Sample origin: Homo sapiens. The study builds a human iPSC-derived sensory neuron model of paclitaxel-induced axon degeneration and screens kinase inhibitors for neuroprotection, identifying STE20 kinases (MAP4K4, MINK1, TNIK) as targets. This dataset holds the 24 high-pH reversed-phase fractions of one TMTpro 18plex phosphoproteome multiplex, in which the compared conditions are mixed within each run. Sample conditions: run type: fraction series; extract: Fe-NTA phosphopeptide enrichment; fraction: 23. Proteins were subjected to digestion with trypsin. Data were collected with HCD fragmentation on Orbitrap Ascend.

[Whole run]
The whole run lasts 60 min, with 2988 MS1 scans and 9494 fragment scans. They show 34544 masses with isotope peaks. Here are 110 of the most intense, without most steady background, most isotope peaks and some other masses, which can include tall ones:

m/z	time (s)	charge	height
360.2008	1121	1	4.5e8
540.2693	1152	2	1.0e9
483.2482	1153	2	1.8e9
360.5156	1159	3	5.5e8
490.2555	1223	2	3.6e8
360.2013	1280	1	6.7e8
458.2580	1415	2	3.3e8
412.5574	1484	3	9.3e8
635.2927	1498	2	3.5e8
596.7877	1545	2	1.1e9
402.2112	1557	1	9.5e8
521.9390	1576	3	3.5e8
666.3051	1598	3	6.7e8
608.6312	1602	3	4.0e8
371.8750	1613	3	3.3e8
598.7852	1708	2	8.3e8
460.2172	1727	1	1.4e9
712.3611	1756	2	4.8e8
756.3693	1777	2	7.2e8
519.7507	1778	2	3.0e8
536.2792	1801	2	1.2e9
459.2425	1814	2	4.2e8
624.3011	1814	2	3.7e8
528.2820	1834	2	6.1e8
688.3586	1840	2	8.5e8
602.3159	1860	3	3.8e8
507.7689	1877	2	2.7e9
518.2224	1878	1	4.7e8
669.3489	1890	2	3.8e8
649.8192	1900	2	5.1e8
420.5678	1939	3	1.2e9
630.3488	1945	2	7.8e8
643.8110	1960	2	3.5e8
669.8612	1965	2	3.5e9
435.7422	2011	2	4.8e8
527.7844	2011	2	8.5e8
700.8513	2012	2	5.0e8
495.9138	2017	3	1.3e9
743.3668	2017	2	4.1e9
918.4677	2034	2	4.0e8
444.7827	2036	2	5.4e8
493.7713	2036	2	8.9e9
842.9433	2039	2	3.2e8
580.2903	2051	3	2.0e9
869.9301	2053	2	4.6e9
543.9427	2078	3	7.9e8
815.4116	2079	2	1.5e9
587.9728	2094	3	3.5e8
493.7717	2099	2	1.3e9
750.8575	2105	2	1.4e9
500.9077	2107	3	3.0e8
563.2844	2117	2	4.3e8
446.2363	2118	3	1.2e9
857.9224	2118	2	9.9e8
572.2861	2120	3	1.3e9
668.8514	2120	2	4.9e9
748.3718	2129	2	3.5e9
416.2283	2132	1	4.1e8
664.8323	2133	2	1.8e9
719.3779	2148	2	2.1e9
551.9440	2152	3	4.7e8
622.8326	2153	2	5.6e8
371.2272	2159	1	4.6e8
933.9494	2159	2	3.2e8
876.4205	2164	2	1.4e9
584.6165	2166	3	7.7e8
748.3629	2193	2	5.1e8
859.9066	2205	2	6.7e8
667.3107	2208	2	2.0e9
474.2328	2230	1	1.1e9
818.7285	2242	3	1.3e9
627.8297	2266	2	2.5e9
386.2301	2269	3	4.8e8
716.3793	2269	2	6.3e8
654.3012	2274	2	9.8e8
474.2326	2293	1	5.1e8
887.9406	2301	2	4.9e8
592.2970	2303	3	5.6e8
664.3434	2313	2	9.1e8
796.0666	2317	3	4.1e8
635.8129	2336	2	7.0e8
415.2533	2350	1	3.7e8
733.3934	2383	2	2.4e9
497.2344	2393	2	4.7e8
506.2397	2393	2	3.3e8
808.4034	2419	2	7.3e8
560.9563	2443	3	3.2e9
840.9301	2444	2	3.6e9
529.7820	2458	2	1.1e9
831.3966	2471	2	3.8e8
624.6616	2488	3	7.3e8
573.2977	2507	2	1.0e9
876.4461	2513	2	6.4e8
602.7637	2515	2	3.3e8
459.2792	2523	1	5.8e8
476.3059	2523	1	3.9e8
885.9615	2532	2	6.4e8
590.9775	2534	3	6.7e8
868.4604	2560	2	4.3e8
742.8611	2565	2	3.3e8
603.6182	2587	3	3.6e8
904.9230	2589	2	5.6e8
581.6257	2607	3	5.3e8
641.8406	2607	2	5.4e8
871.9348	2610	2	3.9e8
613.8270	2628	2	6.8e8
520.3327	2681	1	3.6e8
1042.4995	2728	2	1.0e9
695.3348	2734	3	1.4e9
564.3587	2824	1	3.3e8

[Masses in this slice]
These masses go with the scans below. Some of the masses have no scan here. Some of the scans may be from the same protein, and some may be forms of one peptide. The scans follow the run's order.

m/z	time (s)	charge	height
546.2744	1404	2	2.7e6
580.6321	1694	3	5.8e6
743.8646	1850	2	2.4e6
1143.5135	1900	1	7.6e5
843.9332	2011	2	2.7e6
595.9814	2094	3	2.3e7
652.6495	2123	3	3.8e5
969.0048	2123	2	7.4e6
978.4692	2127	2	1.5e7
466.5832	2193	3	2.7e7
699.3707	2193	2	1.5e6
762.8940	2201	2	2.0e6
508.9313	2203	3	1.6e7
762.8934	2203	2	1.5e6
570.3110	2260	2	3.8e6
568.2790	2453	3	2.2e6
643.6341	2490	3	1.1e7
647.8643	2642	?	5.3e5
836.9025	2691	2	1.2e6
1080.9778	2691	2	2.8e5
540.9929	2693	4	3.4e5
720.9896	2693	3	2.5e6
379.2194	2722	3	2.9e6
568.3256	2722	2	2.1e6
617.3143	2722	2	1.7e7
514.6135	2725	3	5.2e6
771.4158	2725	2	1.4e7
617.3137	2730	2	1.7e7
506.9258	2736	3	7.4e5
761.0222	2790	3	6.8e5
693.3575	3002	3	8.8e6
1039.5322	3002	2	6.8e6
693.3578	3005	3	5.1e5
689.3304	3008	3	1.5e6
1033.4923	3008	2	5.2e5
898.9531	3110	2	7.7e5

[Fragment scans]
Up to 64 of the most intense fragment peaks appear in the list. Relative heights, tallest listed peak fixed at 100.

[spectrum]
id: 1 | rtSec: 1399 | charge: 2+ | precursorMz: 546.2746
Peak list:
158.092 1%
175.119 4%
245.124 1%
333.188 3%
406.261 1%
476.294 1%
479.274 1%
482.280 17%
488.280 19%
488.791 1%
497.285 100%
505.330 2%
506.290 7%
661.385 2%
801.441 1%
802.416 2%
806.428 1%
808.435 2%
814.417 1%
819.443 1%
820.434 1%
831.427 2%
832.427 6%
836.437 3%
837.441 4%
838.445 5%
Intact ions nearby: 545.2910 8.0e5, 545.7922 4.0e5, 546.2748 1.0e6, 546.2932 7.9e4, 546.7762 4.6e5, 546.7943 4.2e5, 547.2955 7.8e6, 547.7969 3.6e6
Candidates, best first:
1. [TMTpro]-TVSS[Phospho]ASR (tentative)
2. [TMTpro]-TVS[Phospho]SASR (tentative)
The site of the modification is ambiguous.
Matched peaks for the leading candidate: {"158.092": "y1-NH3", "175.119": "y1", "245.124": "y2-NH3", "333.188": "y3", "406.261": "b1", "497.285": "parent-H3PO4^2", "505.330": "b2", "661.385": "b4-H3PO4", "819.443": "b6-H3PO4"}

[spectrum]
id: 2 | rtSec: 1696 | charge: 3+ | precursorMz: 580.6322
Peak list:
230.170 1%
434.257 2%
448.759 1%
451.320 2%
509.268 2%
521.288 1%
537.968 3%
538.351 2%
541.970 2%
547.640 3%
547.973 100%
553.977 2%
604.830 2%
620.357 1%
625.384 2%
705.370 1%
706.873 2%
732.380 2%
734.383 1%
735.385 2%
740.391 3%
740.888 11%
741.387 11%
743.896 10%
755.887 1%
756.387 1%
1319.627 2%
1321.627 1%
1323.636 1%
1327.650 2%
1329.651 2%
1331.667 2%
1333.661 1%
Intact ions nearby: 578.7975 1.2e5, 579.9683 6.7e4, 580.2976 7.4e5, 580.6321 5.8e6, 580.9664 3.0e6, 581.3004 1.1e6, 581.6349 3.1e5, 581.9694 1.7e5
Candidates, best first:
1. [TMTpro]-ESVGS[Phospho]RDSSK[TMTpro] (firm)
Matched peaks: {"434.257": "b1", "448.759": "y5^2", "451.320": "y1", "509.268": "b7-H3PO4^2", "521.288": "b2", "538.351": "y2", "547.973": "parent-H3PO4^3", "604.830": "y9-H3PO4^2", "620.357": "b3", "625.384": "y3"}

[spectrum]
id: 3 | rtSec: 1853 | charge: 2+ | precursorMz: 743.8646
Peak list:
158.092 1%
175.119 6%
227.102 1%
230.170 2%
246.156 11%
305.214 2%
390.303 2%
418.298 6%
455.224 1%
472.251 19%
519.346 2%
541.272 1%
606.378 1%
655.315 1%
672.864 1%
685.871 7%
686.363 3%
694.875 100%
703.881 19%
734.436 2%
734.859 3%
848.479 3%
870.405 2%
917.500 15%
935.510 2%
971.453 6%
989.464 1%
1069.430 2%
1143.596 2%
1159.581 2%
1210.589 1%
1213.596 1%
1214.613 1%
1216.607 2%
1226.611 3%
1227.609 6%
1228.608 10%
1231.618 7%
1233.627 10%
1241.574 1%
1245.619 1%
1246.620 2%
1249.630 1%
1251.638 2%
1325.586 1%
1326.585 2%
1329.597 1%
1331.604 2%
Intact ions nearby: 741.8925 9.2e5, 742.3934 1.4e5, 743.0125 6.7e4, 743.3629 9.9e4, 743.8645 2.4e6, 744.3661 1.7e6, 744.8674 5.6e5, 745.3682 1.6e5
Candidates, best first:
1. [TMTpro]-ITSQNS[Phospho]PEAR (firm)
Matched peaks: {"158.092": "y1-NH3", "175.119": "y1", "227.102": "int(PE)", "246.156": "y2", "305.214": "intact tag", "390.303": "a1", "418.298": "b1", "455.224": "y4-NH3", "472.251": "y4", "519.346": "b2", "541.272": "y5-H3PO4", "606.378": "b3", "655.315": "y6-H3PO4", "694.875": "parent-H3PO4^2", "734.436": "b4", "734.859": "parent-H2O^2", "848.479": "b5", "870.405": "y8-H3PO4", "917.500": "b6-H3PO4", "971.453": "y9-H3PO4", "1069.430": "y9", "1143.596": "b8-H3PO4", "1241.574": "b8"}

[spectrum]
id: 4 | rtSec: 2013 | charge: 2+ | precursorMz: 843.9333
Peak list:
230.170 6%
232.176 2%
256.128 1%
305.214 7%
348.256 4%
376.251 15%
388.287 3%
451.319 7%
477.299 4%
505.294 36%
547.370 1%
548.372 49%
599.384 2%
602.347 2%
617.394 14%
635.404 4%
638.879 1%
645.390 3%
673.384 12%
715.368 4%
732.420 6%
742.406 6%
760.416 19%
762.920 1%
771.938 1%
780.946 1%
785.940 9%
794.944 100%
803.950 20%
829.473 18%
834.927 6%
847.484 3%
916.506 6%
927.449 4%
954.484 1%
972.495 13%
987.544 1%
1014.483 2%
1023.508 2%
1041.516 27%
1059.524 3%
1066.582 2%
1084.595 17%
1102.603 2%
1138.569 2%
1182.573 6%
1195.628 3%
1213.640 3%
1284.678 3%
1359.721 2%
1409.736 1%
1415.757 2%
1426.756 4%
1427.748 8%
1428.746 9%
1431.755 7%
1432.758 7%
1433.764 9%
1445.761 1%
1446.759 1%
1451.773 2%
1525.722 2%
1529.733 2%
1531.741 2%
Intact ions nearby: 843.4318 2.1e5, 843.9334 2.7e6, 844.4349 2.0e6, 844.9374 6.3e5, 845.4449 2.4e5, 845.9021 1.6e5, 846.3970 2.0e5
Candidates, best first:
1. [TMTpro]-AEPASPDS[Phospho]PK[TMTpro] (firm)
Matched peaks: {"256.128": "int(PAS)", "305.214": "intact tag", "348.256": "a1", "376.251": "b1", "451.319": "y1", "477.299": "a2", "505.294": "b2", "548.372": "y2", "602.347": "b3", "617.394": "y3-H3PO4", "645.390": "a4", "673.384": "b4", "715.368": "y3", "732.420": "y4-H3PO4", "742.406": "b5-H2O", "760.416": "b5", "794.944": "parent-H3PO4^2", "829.473": "y5-H3PO4", "834.927": "parent-H2O^2", "916.506": "y6-H3PO4", "927.449": "y5", "954.484": "b7-H2O", "972.495": "b7", "987.544": "y7-H3PO4", "1014.483": "y6", "1041.516": "b8-H3PO4", "1084.595": "y8-H3PO4", "1138.569": "b9-H3PO4", "1182.573": "y8", "1213.640": "y9-H3PO4"}

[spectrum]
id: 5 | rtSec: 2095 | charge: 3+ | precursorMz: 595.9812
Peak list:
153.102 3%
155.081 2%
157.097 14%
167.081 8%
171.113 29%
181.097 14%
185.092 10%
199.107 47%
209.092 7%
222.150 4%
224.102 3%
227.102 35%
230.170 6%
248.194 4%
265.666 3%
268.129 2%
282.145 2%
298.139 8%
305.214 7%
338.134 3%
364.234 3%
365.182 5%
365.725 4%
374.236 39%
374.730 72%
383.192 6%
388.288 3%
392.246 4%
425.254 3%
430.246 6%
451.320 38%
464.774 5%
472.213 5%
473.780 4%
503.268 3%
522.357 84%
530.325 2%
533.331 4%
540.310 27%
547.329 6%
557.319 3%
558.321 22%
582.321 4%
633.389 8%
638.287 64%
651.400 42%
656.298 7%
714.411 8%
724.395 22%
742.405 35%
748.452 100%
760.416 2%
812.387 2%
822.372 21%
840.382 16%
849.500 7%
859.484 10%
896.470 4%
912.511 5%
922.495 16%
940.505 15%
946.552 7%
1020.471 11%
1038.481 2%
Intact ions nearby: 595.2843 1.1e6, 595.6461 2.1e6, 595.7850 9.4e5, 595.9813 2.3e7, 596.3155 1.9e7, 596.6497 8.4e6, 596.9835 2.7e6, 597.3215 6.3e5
Candidates, best first:
1. [TMTpro]-S[Phospho]PSPSPTPEAK[TMTpro] (good)
Matched peaks: {"157.097": "int(PS-CO)", "167.081": "int(PS-H2O)", "171.113": "int(PT-CO)", "181.097": "int(PT-H2O)", "185.092": "int(PS)", "199.107": "int(PT)", "209.092": "int(PE-H2O)", "227.102": "int(PE)", "282.145": "int(PSP)", "298.139": "int(PEA)", "305.214": "intact tag", "365.725": "y4-H2O^2", "374.730": "y4^2", "383.192": "int(PSPT)", "425.254": "y5^2", "451.320": "y1", "464.774": "y6-H2O^2", "472.213": "b1", "473.780": "y6^2", "522.357": "y2", "558.321": "b3-H3PO4", "633.389": "y3-H2O", "638.287": "b3-H2O", "651.400": "y3", "656.298": "b3", "742.405": "b5-H3PO4", "748.452": "y4", "812.387": "a5", "822.372": "b5-H2O", "840.382": "b5", "849.500": "y5", "940.505": "b7-H3PO4", "946.552": "y6", "1020.471": "b7-H2O", "1038.481": "b7"}

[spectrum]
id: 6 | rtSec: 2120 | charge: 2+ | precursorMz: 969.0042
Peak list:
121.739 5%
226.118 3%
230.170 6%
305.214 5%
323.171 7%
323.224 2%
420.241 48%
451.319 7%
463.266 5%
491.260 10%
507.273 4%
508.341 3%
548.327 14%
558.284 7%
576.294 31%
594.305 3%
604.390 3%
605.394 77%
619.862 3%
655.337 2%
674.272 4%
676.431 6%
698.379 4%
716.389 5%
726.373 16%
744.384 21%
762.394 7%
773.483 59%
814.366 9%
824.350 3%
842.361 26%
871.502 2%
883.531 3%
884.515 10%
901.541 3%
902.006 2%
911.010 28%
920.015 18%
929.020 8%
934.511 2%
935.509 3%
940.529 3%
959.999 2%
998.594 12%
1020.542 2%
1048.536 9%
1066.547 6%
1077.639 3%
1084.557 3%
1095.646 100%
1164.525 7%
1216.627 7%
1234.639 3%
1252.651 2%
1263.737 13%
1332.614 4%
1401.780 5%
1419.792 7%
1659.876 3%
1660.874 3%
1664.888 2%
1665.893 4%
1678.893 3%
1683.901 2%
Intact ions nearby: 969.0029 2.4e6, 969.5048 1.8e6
Candidates, best first:
1. [TMTpro]-N[Deamidated]S[Phospho]SPAPPQPAPGK[TMTpro] (good)
Matched peaks: {"226.118": "int(PQ)", "305.214": "intact tag", "323.171": "int(PPQ)", "420.241": "b1", "451.319": "y1", "491.260": "int(PAPPQ)", "508.341": "y2", "548.327": "y8^2", "576.294": "b3-H3PO4", "605.394": "y3", "674.272": "b3", "676.431": "y4", "744.384": "b5-H3PO4", "773.483": "y5", "814.366": "a5", "824.350": "b5-H2O", "842.361": "b5", "884.515": "y6-NH3", "901.541": "y6", "920.015": "parent-H3PO4^2", "959.999": "parent-H2O^2", "998.594": "y7", "1066.547": "b8-H3PO4", "1095.646": "y8", "1164.525": "b8", "1234.639": "b10-H3PO4", "1263.737": "y10", "1332.614": "b10", "1419.792": "y12-H3PO4"}

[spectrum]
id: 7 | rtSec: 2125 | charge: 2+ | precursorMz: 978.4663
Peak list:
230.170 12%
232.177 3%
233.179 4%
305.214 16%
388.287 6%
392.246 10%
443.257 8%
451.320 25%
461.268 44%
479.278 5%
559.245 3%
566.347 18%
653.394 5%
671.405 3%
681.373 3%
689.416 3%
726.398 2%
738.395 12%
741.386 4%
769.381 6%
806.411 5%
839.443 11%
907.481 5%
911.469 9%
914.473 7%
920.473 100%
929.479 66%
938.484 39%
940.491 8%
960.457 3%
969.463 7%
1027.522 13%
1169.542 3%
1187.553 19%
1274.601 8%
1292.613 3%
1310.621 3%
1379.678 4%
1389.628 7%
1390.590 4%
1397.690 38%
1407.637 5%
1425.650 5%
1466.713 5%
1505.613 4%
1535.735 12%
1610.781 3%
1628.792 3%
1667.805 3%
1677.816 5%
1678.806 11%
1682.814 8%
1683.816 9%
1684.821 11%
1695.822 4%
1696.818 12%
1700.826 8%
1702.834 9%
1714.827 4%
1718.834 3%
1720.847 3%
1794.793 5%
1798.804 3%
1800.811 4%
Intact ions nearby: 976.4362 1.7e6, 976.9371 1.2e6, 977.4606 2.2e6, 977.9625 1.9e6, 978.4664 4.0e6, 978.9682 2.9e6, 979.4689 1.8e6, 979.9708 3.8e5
Candidates, best first:
1. [TMTpro]-SS[Phospho]PIC[Carbamidomethyl]STTGDDK[TMTpro] (firm)
Matched peaks: {"305.214": "intact tag", "392.246": "b1", "451.320": "y1", "461.268": "b2-H3PO4", "559.245": "b2", "566.347": "y2", "671.405": "b4-H3PO4", "681.373": "y3", "738.395": "y4", "741.386": "a4", "769.381": "b4", "839.443": "y5", "929.479": "parent-H3PO4^2", "940.491": "y6", "969.463": "parent-H2O^2", "1027.522": "y7", "1169.542": "y8-H2O", "1187.553": "y8", "1292.613": "b10-H3PO4", "1379.678": "y10-H2O", "1390.590": "b10", "1397.690": "y10", "1407.637": "b11-H3PO4", "1466.713": "y11-H3PO4", "1505.613": "b11"}

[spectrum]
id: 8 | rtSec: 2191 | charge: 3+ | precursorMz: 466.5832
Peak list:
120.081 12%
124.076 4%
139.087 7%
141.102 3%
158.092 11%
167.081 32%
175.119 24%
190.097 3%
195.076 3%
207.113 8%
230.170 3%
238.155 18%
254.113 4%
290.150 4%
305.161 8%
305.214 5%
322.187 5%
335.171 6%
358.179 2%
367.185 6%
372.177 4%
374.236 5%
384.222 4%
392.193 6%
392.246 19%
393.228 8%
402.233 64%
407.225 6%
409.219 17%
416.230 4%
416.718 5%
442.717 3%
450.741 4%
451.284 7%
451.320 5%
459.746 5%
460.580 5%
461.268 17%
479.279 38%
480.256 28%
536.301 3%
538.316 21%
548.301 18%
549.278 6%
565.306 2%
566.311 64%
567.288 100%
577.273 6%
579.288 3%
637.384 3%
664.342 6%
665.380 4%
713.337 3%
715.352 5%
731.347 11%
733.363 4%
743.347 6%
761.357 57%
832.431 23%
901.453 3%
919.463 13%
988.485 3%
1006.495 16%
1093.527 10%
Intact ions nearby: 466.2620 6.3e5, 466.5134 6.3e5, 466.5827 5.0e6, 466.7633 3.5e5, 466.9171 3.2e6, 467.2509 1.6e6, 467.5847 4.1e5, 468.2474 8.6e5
Candidates, best first:
1. [TMTpro]-SSSVS[Dehydrated]PSASFR (good)
Matched peaks: {"120.081": "immonium F", "139.087": "int(S[Dehydrated]P-CO)", "158.092": "y1-NH3", "167.081": "int(S[Dehydrated]P)", "175.119": "y1", "254.113": "int(S[Dehydrated]PS)", "305.161": "y2-NH3", "305.214": "intact tag", "322.187": "y2", "358.179": "y7-H2O^2", "367.185": "y7^2", "392.193": "y3-NH3", "392.246": "b1", "409.219": "y3", "416.718": "y8^2", "451.284": "a2", "460.580": "parent-H2O^3", "461.268": "b2-H2O", "479.279": "b2", "480.256": "y4", "538.316": "a3", "548.301": "b3-H2O", "549.278": "y5-H2O", "566.311": "b3", "567.288": "y5", "637.384": "a4", "664.342": "y6", "665.380": "b4", "715.352": "y7-H2O", "733.363": "y7", "832.431": "y8", "901.453": "y9-H2O", "919.463": "y9", "988.485": "y10-H2O", "1006.495": "y10"}

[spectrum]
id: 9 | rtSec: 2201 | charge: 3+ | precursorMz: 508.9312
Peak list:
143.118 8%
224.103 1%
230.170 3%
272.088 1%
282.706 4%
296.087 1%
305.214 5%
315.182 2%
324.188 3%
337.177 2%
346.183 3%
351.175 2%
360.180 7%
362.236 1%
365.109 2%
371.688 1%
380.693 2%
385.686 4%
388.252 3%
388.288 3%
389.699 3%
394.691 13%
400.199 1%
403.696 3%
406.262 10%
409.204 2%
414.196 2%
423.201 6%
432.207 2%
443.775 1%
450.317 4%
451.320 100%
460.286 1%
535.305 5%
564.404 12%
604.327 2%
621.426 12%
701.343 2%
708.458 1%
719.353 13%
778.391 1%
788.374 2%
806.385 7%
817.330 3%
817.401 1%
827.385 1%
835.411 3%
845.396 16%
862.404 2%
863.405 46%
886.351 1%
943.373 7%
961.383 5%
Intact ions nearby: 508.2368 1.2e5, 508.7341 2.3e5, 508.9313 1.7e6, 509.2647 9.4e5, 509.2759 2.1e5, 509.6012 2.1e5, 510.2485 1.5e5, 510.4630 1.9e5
Candidates, best first:
1. [TMTpro]-TES[Phospho]DSGLK[TMTpro] (firm)
Matched peaks: {"282.706": "y2^2", "305.214": "intact tag", "406.262": "b1", "451.320": "y1", "535.305": "b2", "564.404": "y2", "604.327": "b3-H3PO4", "621.426": "y3", "708.458": "y4", "719.353": "b4-H3PO4", "806.385": "b5-H3PO4", "817.330": "b4", "863.405": "b6-H3PO4", "886.351": "b5-H2O", "943.373": "b6-H2O", "961.383": "b6"}

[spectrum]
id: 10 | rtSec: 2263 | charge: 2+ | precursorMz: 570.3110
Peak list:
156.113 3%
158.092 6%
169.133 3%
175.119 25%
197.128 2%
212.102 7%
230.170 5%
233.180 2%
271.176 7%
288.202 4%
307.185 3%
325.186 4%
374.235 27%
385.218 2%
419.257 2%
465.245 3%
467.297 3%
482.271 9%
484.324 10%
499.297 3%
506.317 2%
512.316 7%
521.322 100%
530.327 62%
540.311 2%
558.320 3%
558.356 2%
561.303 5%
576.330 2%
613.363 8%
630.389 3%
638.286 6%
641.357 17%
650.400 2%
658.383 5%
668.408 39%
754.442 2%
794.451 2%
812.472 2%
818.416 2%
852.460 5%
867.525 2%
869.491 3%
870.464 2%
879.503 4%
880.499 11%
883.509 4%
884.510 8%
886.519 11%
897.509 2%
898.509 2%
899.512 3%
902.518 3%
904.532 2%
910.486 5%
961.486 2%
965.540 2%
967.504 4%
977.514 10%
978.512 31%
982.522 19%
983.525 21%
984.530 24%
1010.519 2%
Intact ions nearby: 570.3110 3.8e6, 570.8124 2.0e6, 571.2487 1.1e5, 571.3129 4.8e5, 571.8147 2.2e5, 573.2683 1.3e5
Candidates, best first:
1. [TMTpro]-S[Phospho]PSPVLR (firm)
Matched peaks: {"158.092": "y1-NH3", "175.119": "y1", "271.176": "y2-NH3", "288.202": "y2", "467.297": "y4-NH3", "484.324": "y4", "521.322": "parent-H3PO4^2", "558.320": "b3-H3PO4", "561.303": "parent-H2O^2", "638.286": "b3-H2O", "650.400": "y6-H2O", "668.408": "y6", "754.442": "b5-H3PO4", "867.525": "b6-H3PO4"}

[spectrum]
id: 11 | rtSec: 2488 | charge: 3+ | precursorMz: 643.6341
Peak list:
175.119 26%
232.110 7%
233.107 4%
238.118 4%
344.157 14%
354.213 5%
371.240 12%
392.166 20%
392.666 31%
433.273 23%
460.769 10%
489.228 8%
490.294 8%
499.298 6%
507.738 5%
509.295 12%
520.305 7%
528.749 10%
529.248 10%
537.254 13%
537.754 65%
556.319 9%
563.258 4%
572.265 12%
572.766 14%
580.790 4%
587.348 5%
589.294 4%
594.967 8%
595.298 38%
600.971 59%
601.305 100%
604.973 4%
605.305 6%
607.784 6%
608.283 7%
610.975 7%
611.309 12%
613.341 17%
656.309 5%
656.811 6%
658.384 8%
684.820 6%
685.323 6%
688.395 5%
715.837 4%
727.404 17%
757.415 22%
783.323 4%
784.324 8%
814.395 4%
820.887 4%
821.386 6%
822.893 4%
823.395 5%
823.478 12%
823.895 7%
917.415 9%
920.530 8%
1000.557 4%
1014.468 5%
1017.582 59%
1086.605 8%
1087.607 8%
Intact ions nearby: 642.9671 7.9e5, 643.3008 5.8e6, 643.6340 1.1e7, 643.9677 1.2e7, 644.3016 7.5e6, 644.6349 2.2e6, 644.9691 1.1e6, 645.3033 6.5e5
Candidates, best first: no reliable match

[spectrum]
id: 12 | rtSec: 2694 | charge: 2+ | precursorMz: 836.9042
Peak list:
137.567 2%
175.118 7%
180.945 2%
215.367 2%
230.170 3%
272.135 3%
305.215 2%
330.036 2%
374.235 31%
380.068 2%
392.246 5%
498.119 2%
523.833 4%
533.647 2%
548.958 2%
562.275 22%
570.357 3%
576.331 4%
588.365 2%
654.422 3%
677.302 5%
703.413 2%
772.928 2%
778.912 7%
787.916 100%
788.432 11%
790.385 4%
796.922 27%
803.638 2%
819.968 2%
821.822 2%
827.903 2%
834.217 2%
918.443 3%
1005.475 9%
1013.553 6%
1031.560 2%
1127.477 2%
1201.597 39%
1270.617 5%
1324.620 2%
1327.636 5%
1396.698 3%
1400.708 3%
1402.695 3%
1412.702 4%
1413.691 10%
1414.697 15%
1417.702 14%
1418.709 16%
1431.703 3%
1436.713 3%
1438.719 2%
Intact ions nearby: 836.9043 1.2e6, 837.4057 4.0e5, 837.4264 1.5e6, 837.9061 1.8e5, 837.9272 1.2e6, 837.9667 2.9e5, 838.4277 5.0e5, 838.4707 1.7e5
Candidates, best first:
1. [TMTpro]-S[Phospho]PVSQLDC[Carbamidomethyl]LNR (firm)
Matched peaks: {"175.118": "y1", "272.135": "y2-NH3", "305.215": "intact tag", "562.275": "y4", "570.357": "b3-H3PO4", "677.302": "y5", "787.916": "parent-H3PO4^2", "790.385": "y6", "827.903": "parent-H2O^2", "918.443": "y7", "1005.475": "y8", "1013.553": "b7-H3PO4", "1201.597": "y10", "1400.708": "b10-H3PO4"}

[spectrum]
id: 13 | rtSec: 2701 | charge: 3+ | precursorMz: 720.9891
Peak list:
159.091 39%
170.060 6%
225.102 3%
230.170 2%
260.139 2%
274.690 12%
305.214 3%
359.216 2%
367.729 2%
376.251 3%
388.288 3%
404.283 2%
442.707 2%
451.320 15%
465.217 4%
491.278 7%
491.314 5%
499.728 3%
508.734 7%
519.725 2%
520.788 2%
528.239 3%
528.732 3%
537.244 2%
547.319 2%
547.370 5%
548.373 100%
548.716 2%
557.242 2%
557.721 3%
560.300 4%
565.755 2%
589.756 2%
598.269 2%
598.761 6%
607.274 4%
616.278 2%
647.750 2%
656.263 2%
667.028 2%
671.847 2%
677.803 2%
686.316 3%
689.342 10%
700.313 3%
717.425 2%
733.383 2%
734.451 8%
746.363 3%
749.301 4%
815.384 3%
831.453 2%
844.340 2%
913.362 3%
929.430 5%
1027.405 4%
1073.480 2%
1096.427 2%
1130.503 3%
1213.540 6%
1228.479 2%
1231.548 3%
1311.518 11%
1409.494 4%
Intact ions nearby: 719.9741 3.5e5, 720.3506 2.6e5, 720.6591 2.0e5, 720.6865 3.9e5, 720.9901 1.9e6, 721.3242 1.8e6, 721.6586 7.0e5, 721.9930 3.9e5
Candidates, best first:
1. [TMTpro]-ADS[Phospho]EGS[Phospho]NSGGTWPK[TMTpro] (good)
2. [TMTpro]-ADS[Phospho]EGSNS[Phospho]GGTWPK[TMTpro] (speculative)
The site of the modification is ambiguous.
Matched peaks for the leading candidate: {"159.091": "immonium W", "274.690": "y2^2", "305.214": "intact tag", "359.216": "y3-NH3^2", "367.729": "y3^2", "376.251": "b1", "451.320": "y1", "491.278": "b2", "548.373": "y2", "560.300": "b3-H3PO4", "689.342": "b4-H3PO4", "717.425": "y3-NH3", "734.451": "y3", "746.363": "b5-H3PO4", "844.340": "b5", "913.362": "b6-H3PO4", "1027.405": "b7-H3PO4", "1228.479": "b10-H3PO4", "1409.494": "b11-H2O"}

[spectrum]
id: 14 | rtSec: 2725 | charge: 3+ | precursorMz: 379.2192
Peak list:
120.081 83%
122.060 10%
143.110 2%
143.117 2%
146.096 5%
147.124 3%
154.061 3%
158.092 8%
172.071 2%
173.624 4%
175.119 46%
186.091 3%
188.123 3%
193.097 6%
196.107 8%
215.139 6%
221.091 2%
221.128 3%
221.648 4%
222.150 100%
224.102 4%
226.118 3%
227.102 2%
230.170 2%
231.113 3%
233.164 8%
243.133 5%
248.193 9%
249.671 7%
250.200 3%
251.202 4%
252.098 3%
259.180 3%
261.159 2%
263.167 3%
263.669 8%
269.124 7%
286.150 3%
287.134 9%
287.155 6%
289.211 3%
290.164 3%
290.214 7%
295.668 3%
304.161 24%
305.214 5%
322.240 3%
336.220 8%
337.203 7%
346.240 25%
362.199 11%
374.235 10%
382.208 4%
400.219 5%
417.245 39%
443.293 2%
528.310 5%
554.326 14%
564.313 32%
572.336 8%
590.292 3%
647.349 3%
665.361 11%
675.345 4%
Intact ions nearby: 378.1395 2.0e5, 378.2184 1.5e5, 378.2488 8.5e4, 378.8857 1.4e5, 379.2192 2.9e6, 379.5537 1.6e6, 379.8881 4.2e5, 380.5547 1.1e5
Candidates, best first:
1. [TMTpro]-S[Dehydrated]PTFLER (good)
Matched peaks: {"120.081": "immonium F", "158.092": "y1-NH3", "175.119": "y1", "215.139": "int(LE-CO)", "233.164": "int(FL-CO)", "243.133": "int(LE)", "261.159": "int(FL)", "286.150": "y2-H2O", "287.134": "y2-NH3", "304.161": "y2", "305.214": "intact tag", "346.240": "a1", "374.235": "b1", "400.219": "y3-NH3", "417.245": "y3", "443.293": "a2", "554.326": "b3-H2O", "564.313": "y4", "572.336": "b3", "647.349": "y5-H2O", "665.361": "y5"}

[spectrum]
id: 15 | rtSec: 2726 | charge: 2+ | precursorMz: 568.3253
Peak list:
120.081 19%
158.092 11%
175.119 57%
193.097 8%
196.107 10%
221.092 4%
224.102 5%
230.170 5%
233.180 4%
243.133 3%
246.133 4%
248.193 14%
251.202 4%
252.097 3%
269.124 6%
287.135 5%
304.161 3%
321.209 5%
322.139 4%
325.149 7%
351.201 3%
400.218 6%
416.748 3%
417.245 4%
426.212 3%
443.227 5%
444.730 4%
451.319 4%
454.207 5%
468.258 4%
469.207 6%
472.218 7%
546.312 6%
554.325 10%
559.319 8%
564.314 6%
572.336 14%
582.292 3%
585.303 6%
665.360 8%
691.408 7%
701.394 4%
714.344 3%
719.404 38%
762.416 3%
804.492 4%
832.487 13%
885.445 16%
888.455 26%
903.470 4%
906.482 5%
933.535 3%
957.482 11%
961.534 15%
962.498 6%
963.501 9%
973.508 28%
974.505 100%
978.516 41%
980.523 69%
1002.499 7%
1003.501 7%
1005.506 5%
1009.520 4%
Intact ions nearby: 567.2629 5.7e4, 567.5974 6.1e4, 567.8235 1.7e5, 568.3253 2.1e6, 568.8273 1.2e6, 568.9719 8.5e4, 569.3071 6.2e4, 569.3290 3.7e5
The same neutral mass as scan 14, in a different charge state and at about the same time. Shared peaks include scan 14's b3, y1, y2, y3, y4 and y5.
Candidates, best first:
1. [TMTpro]-S[Dehydrated]PTFLER (good)
Matched peaks: {"120.081": "immonium F", "158.092": "y1-NH3", "175.119": "y1", "287.135": "y2-NH3", "304.161": "y2", "400.218": "y3-NH3", "417.245": "y3", "554.325": "b3-H2O", "559.319": "parent-H2O^2", "564.314": "y4", "572.336": "b3", "665.360": "y5", "691.408": "a4", "701.394": "b4-H2O", "719.404": "b4", "762.416": "y6", "804.492": "a5", "832.487": "b5", "933.535": "a6", "961.534": "b6"}

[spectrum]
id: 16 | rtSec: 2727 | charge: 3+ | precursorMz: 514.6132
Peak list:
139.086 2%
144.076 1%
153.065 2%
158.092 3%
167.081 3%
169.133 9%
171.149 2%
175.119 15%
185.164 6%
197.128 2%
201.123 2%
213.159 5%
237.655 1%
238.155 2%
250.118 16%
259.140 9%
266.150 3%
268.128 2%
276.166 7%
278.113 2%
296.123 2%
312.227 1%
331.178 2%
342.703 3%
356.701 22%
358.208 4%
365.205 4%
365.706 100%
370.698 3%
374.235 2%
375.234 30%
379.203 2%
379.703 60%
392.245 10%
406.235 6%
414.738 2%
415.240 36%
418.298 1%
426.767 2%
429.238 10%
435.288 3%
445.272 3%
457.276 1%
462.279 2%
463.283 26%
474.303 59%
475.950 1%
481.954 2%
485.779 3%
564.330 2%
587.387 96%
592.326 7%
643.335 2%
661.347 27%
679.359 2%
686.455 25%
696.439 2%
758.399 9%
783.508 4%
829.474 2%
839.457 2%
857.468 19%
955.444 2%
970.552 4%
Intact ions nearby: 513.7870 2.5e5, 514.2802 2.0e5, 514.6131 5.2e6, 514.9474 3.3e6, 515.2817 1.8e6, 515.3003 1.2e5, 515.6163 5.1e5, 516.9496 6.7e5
Candidates, best first:
1. [TMTpro]-SAES[Phospho]PVLVVTR (firm)
Matched peaks: {"158.092": "y1-NH3", "169.133": "int(PV-CO)", "175.119": "y1", "185.164": "int(VL-CO)", "197.128": "int(PV)", "201.123": "int(VT)", "213.159": "int(VL)", "237.655": "y4^2", "259.140": "y2-NH3", "276.166": "y2", "312.227": "int(VLV)", "358.208": "y3-NH3", "375.234": "y3", "392.245": "b1", "426.767": "y8-H3PO4^2", "435.288": "a2", "445.272": "b2-H2O", "457.276": "y4-NH3", "463.283": "b2", "474.303": "y4", "481.954": "parent-H3PO4^3", "564.330": "a3", "587.387": "y5", "592.326": "b3", "661.347": "b4-H3PO4", "686.455": "y6", "758.399": "b5-H3PO4", "783.508": "y7", "857.468": "b6-H3PO4", "955.444": "b6", "970.552": "b7-H3PO4"}

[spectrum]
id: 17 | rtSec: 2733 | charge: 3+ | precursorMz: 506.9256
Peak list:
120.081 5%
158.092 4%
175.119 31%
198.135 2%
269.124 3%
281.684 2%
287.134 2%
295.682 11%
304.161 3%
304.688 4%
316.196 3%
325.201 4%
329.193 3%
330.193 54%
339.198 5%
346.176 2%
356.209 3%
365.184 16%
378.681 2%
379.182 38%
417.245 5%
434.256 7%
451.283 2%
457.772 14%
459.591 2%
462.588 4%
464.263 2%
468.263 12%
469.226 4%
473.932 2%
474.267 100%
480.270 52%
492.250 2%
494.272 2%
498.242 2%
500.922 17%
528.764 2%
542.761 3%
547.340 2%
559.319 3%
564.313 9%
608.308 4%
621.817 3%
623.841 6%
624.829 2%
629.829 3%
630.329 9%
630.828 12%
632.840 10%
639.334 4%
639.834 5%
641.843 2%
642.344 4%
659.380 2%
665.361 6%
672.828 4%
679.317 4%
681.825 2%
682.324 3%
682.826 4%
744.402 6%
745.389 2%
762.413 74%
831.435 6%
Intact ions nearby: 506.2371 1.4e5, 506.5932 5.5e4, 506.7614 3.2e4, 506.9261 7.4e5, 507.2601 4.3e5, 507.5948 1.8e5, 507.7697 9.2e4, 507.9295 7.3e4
Compared with scan 15, the neutral mass is about 383.12 Da heavier. Shared peaks include that scan's y1, y2, y3, y4, y5 and y6.
Candidates, best first:
1. [TMTpro]-ERS[Phospho]PTFLER (firm)
Matched peaks: {"120.081": "immonium F", "158.092": "y1-NH3", "175.119": "y1", "287.134": "y2-NH3", "295.682": "b2^2", "304.161": "y2", "330.193": "b3-H3PO4^2", "346.176": "int(PTF)", "379.182": "b3^2", "417.245": "y3", "434.256": "b1", "469.226": "b5-H2O^2", "474.267": "parent-H3PO4^3", "494.272": "y8-H3PO4^2", "500.922": "parent-H2O^3", "542.761": "b6-H2O^2", "559.319": "b7-H3PO4^2", "564.313": "y4", "608.308": "b7^2", "623.841": "b8-H3PO4^2", "659.380": "b3-H3PO4", "665.361": "y5", "672.828": "b8^2", "744.402": "y6-H2O", "745.389": "y6-NH3", "762.413": "y6", "831.435": "y7-H3PO4"}

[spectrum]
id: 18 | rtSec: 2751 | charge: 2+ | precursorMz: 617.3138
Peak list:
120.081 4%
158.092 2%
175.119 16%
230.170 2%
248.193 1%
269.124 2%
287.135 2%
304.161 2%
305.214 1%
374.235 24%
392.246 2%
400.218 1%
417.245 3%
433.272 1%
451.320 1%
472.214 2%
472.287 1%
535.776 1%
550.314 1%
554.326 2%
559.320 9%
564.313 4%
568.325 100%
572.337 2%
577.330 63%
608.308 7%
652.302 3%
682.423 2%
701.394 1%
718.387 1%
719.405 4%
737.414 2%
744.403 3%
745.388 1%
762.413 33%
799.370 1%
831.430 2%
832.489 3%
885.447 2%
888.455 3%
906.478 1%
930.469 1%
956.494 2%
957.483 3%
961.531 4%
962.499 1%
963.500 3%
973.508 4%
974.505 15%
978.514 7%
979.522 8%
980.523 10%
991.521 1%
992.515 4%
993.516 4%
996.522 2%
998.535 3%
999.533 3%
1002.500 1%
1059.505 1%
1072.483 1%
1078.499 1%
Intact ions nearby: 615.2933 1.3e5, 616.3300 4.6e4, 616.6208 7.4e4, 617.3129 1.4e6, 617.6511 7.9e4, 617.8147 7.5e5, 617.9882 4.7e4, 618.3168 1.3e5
Compared with scan 17, the neutral mass is about 285.14 Da lighter. Shared peaks include scan 17's y1, y2, y3, y4 and y6.
Candidates, best first:
1. [TMTpro]-S[Phospho]PTFLER (firm)
Matched peaks: {"120.081": "immonium F", "158.092": "y1-NH3", "175.119": "y1", "287.135": "y2-NH3", "304.161": "y2", "305.214": "intact tag", "400.218": "y3-NH3", "417.245": "y3", "472.214": "b1", "564.313": "y4", "568.325": "parent-H3PO4^2", "572.337": "b3-H3PO4", "608.308": "parent-H2O^2", "652.302": "b3-H2O", "719.405": "b4-H3PO4", "744.403": "y6-H2O", "745.388": "y6-NH3", "762.413": "y6", "799.370": "b4-H2O", "832.489": "b5-H3PO4", "930.469": "b5", "961.531": "b6-H3PO4", "1059.505": "b6"}

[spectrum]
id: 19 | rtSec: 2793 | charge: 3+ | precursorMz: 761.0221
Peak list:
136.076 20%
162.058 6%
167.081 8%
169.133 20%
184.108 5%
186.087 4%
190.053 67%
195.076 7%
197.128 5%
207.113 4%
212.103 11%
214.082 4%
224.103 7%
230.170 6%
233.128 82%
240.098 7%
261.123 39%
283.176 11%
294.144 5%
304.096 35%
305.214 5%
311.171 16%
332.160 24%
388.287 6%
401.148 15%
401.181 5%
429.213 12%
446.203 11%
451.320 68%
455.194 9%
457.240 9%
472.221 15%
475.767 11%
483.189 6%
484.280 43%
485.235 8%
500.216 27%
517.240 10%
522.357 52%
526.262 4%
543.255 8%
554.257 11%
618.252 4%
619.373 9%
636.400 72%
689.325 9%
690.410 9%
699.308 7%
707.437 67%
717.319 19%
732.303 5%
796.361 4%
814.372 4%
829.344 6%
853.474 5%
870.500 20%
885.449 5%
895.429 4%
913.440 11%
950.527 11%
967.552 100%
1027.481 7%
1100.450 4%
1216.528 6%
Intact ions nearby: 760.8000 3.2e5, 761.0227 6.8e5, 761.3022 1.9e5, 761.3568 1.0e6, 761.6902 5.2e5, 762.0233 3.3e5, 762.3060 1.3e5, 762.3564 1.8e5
Candidates, best first:
1. [Acetyl]-M[Oxidation]NPVYS[Phospho]PGSSGVPYANAK[TMTpro] (fair)
2. [Acetyl]-M[Oxidation]NPVYSPGS[Phospho]SGVPYANAK[TMTpro] (speculative)
3. [Acetyl]-M[Oxidation]NPVYSPGSS[Phospho]GVPYANAK[TMTpro] (speculative)
The site of the modification is ambiguous.
Matched peaks for the leading candidate: {"136.076": "immonium Y", "162.058": "a1", "169.133": "int(PV-CO)", "184.108": "int(NP-CO)", "186.087": "int(AN)", "190.053": "b1", "197.128": "int(PV)", "212.103": "int(NP)", "233.128": "int(PY-CO)", "240.098": "b2-CH4SO", "261.123": "int(PY)", "304.096": "b2", "305.214": "intact tag", "311.171": "int(NPV)", "332.160": "int(PYA)", "401.148": "b3", "446.203": "int(PYAN)", "451.320": "y1", "472.221": "a4", "475.767": "y6-NH3^2", "483.189": "b4-NH3", "484.280": "y6^2", "485.235": "int(PGSSGV)", "500.216": "b4", "517.240": "int(PYANA)", "522.357": "y2", "619.373": "y3-NH3", "636.400": "y3", "690.410": "y4-NH3", "707.437": "y4", "732.303": "b6-H3PO4", "853.474": "y5-NH3", "870.500": "y5", "950.527": "y6-NH3", "967.552": "y6", "1216.528": "b12-H3PO4"}

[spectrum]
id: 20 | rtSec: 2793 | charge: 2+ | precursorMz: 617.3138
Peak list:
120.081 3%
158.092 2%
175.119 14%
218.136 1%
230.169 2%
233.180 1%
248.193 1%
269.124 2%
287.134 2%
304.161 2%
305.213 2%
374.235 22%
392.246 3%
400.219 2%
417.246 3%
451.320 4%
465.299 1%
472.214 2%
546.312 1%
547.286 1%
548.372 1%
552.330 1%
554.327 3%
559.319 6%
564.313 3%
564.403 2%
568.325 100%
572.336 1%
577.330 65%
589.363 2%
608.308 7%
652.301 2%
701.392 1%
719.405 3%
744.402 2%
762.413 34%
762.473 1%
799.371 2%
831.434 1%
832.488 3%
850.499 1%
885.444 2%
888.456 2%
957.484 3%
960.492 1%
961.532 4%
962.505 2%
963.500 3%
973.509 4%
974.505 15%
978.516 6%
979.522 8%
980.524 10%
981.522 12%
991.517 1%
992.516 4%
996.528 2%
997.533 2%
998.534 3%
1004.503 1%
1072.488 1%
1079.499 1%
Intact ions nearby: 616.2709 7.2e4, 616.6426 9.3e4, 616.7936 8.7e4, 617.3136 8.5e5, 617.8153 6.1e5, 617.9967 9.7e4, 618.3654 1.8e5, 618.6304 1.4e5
Same precursor as scan 18. Recurring here: that scan's b1, y1, y2, y3, y4 and y6.
Candidates, best first:
1. [TMTpro]-S[Phospho]PTFLER (firm)
Matched peaks: {"120.081": "immonium F", "158.092": "y1-NH3", "175.119": "y1", "287.134": "y2-NH3", "304.161": "y2", "305.213": "intact tag", "400.219": "y3-NH3", "417.246": "y3", "472.214": "b1", "547.286": "y4-NH3", "564.313": "y4", "568.325": "parent-H3PO4^2", "572.336": "b3-H3PO4", "608.308": "parent-H2O^2", "652.301": "b3-H2O", "719.405": "b4-H3PO4", "744.402": "y6-H2O", "762.413": "y6", "799.371": "b4-H2O", "832.488": "b5-H3PO4", "961.532": "b6-H3PO4"}

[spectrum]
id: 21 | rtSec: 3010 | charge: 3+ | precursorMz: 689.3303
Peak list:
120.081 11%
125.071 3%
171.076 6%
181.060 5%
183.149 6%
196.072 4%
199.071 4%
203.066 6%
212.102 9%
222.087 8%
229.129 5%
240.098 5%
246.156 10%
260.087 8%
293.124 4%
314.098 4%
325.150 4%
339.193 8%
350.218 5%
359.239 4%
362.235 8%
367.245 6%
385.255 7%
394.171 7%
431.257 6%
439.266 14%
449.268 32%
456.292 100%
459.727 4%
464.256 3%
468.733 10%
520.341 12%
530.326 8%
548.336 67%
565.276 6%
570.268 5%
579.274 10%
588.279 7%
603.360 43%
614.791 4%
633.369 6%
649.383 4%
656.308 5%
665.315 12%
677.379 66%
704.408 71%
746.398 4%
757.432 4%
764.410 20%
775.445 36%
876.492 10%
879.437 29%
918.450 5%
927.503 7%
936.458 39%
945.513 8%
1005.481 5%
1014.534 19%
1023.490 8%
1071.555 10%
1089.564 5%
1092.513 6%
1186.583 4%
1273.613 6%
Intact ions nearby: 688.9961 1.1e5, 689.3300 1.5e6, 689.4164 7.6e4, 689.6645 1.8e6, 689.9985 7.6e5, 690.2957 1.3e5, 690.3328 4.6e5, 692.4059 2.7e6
Candidates, best first:
1. [TMTpro]-GSVESN[Deamidated]GSS[Phospho]TATFPLRA (good)
Matched peaks: {"120.081": "immonium F", "203.066": "int(SN[Deamidated])", "229.129": "y2-NH3", "246.156": "y2", "260.087": "int(SN[Deamidated]G)", "359.239": "y3", "362.235": "b1", "367.245": "int(PLR)", "431.257": "b2-H2O", "439.266": "y4-NH3", "449.268": "b2", "456.292": "y4", "520.341": "a3", "530.326": "b3-H2O", "548.336": "b3", "603.360": "y5", "649.383": "a4", "677.379": "b4", "704.408": "y6", "746.398": "b5-H2O", "757.432": "y7-H2O", "764.410": "b5", "775.445": "y7", "876.492": "y8", "879.437": "b6", "918.450": "b7-H2O", "936.458": "b7", "945.513": "y9-H3PO4", "1005.481": "b8-H2O", "1023.490": "b8", "1089.564": "y11-H3PO4", "1092.513": "b9-H3PO4"}

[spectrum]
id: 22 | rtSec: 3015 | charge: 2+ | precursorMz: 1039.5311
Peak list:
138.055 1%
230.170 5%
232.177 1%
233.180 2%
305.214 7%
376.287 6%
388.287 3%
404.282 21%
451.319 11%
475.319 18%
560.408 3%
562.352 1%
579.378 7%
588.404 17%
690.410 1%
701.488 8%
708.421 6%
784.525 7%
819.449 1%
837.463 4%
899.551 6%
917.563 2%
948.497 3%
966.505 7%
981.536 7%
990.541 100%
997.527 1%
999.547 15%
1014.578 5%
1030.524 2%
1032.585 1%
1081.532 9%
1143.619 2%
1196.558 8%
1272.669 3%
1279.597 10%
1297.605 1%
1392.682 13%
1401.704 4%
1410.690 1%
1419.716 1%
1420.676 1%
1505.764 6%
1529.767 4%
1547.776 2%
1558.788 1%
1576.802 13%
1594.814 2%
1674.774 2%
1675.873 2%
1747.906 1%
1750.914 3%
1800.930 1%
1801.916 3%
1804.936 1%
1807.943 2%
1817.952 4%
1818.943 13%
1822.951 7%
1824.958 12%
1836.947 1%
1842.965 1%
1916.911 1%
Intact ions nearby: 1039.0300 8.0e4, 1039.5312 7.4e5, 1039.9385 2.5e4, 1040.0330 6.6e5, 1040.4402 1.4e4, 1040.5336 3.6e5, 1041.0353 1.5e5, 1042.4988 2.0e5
Candidates, best first:
1. [TMTpro]-VAILT[Phospho]DDEEEQK[TMTpro] (firm)
Matched peaks: {"305.214": "intact tag", "376.287": "a1", "404.282": "b1", "451.319": "y1", "475.319": "b2", "560.408": "a3", "562.352": "y2-NH3", "579.378": "y2", "588.404": "b3", "690.410": "y3-H2O", "701.488": "b4", "708.421": "y3", "784.525": "b5-H3PO4", "819.449": "y4-H2O", "837.463": "y4", "899.551": "b6-H3PO4", "948.497": "y5-H2O", "966.505": "y5", "990.541": "parent-H3PO4^2", "997.527": "b6", "1014.578": "b7-H3PO4", "1030.524": "parent-H2O^2", "1081.532": "y6", "1143.619": "b8-H3PO4", "1196.558": "y7", "1272.669": "b9-H3PO4", "1279.597": "y8-H3PO4", "1392.682": "y9-H3PO4", "1401.704": "b10-H3PO4", "1505.764": "y10-H3PO4", "1529.767": "b11-H3PO4", "1576.802": "y11-H3PO4", "1674.774": "y11"}

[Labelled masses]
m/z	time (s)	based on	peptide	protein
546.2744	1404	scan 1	[TMTpro]-TVSS[Phospho]ASR (site uncertain)	SLC4A4
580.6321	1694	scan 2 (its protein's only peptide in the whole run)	[TMTpro]-ESVGS[Phospho]RDSSK[TMTpro]	MAP1S (rests on one peptide)
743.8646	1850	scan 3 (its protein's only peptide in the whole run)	[TMTpro]-ITSQNS[Phospho]PEAR	TCEA1 (rests on one peptide)
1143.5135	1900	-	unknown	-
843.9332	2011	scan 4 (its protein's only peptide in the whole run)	[TMTpro]-AEPASPDS[Phospho]PK[TMTpro]	ESRRA (rests on one peptide)
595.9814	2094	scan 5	[TMTpro]-S[Phospho]PSPSPTPEAK[TMTpro]	SMARCC2
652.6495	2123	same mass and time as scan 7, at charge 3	[TMTpro]-SS[Phospho]PIC[Carbamidomethyl]STTGDDK[TMTpro]	AKAP13
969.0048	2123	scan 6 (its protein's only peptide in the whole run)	[TMTpro]-N[Deamidated]S[Phospho]SPAPPQPAPGK[TMTpro]	CDK12 (rests on one peptide)
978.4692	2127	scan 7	[TMTpro]-SS[Phospho]PIC[Carbamidomethyl]STTGDDK[TMTpro]	AKAP13
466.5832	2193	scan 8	[TMTpro]-SSSVS[Dehydrated]PSASFR	TLE4
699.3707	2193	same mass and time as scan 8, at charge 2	[TMTpro]-SSSVS[Dehydrated]PSASFR	TLE4
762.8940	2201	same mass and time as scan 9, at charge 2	[TMTpro]-TES[Phospho]DSGLK[TMTpro]	AKAP13
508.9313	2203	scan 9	[TMTpro]-TES[Phospho]DSGLK[TMTpro]	AKAP13
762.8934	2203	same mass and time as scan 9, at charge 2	[TMTpro]-TES[Phospho]DSGLK[TMTpro]	AKAP13
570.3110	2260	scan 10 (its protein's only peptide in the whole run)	[TMTpro]-S[Phospho]PSPVLR	EIF4G3 (rests on one peptide)
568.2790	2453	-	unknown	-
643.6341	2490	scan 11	unknown	-
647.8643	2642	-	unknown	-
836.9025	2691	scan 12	[TMTpro]-S[Phospho]PVSQLDC[Carbamidomethyl]LNR	TLE4 (or a close relative)
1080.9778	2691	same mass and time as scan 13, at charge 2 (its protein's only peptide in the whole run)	[TMTpro]-ADS[Phospho]EGS[Phospho]NSGGTWPK[TMTpro] (site uncertain)	DLG5 (rests on one peptide)
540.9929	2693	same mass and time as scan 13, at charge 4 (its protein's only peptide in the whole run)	[TMTpro]-ADS[Phospho]EGS[Phospho]NSGGTWPK[TMTpro] (site uncertain)	DLG5 (rests on one peptide)
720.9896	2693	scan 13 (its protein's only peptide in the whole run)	[TMTpro]-ADS[Phospho]EGS[Phospho]NSGGTWPK[TMTpro] (site uncertain)	DLG5 (rests on one peptide)
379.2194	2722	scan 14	[TMTpro]-S[Dehydrated]PTFLER	SLC4A4
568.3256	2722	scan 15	[TMTpro]-S[Dehydrated]PTFLER	SLC4A4
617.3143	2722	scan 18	[TMTpro]-S[Phospho]PTFLER	SLC4A4
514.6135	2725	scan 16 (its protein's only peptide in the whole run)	[TMTpro]-SAES[Phospho]PVLVVTR	ZNF407 (rests on one peptide)
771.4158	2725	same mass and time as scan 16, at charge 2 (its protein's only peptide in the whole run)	[TMTpro]-SAES[Phospho]PVLVVTR	ZNF407 (rests on one peptide)
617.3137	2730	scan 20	[TMTpro]-S[Phospho]PTFLER	SLC4A4
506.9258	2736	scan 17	[TMTpro]-ERS[Phospho]PTFLER	SLC4A4
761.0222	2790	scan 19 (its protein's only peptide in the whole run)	[Acetyl]-M[Oxidation]NPVYS[Phospho]PGSSGVPYANAK[TMTpro] (site uncertain)	FAM168B (rests on one peptide)
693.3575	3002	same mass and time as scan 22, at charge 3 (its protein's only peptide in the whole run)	[TMTpro]-VAILT[Phospho]DDEEEQK[TMTpro]	MFSD6 (rests on one peptide)
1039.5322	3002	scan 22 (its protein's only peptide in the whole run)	[TMTpro]-VAILT[Phospho]DDEEEQK[TMTpro]	MFSD6 (rests on one peptide)
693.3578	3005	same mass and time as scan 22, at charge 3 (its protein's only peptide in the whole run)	[TMTpro]-VAILT[Phospho]DDEEEQK[TMTpro]	MFSD6 (rests on one peptide)
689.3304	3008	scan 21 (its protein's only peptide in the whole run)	[TMTpro]-GSVESN[Deamidated]GSS[Phospho]TATFPLRA	CHL1 (rests on one peptide)
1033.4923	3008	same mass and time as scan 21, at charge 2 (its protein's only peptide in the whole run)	[TMTpro]-GSVESN[Deamidated]GSS[Phospho]TATFPLRA	CHL1 (rests on one peptide)
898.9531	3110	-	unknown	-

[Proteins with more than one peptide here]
- Scans 1, 14, 15, 17, 18 and 20: 3 peptides of Electrogenic sodium bicarbonate cotransporter 1 (SLC4A4, Q9Y6R1). These scans cover residues 230-236 and 1067-1075 of its 1079 residues.
- Scans 7 and 9: 2 peptides of A-kinase anchor protein 13 (AKAP13, Q12802). These scans cover residues 649-660 and 2496-2503 of its 2813 residues.
- Scans 8 and 12: 2 peptides of Transducin-like enhancer protein 4 (TLE4, Q04727). These scans cover residues 204-214 and 522-532 of its 773 residues. 1 of the peptides could also come from a close relative.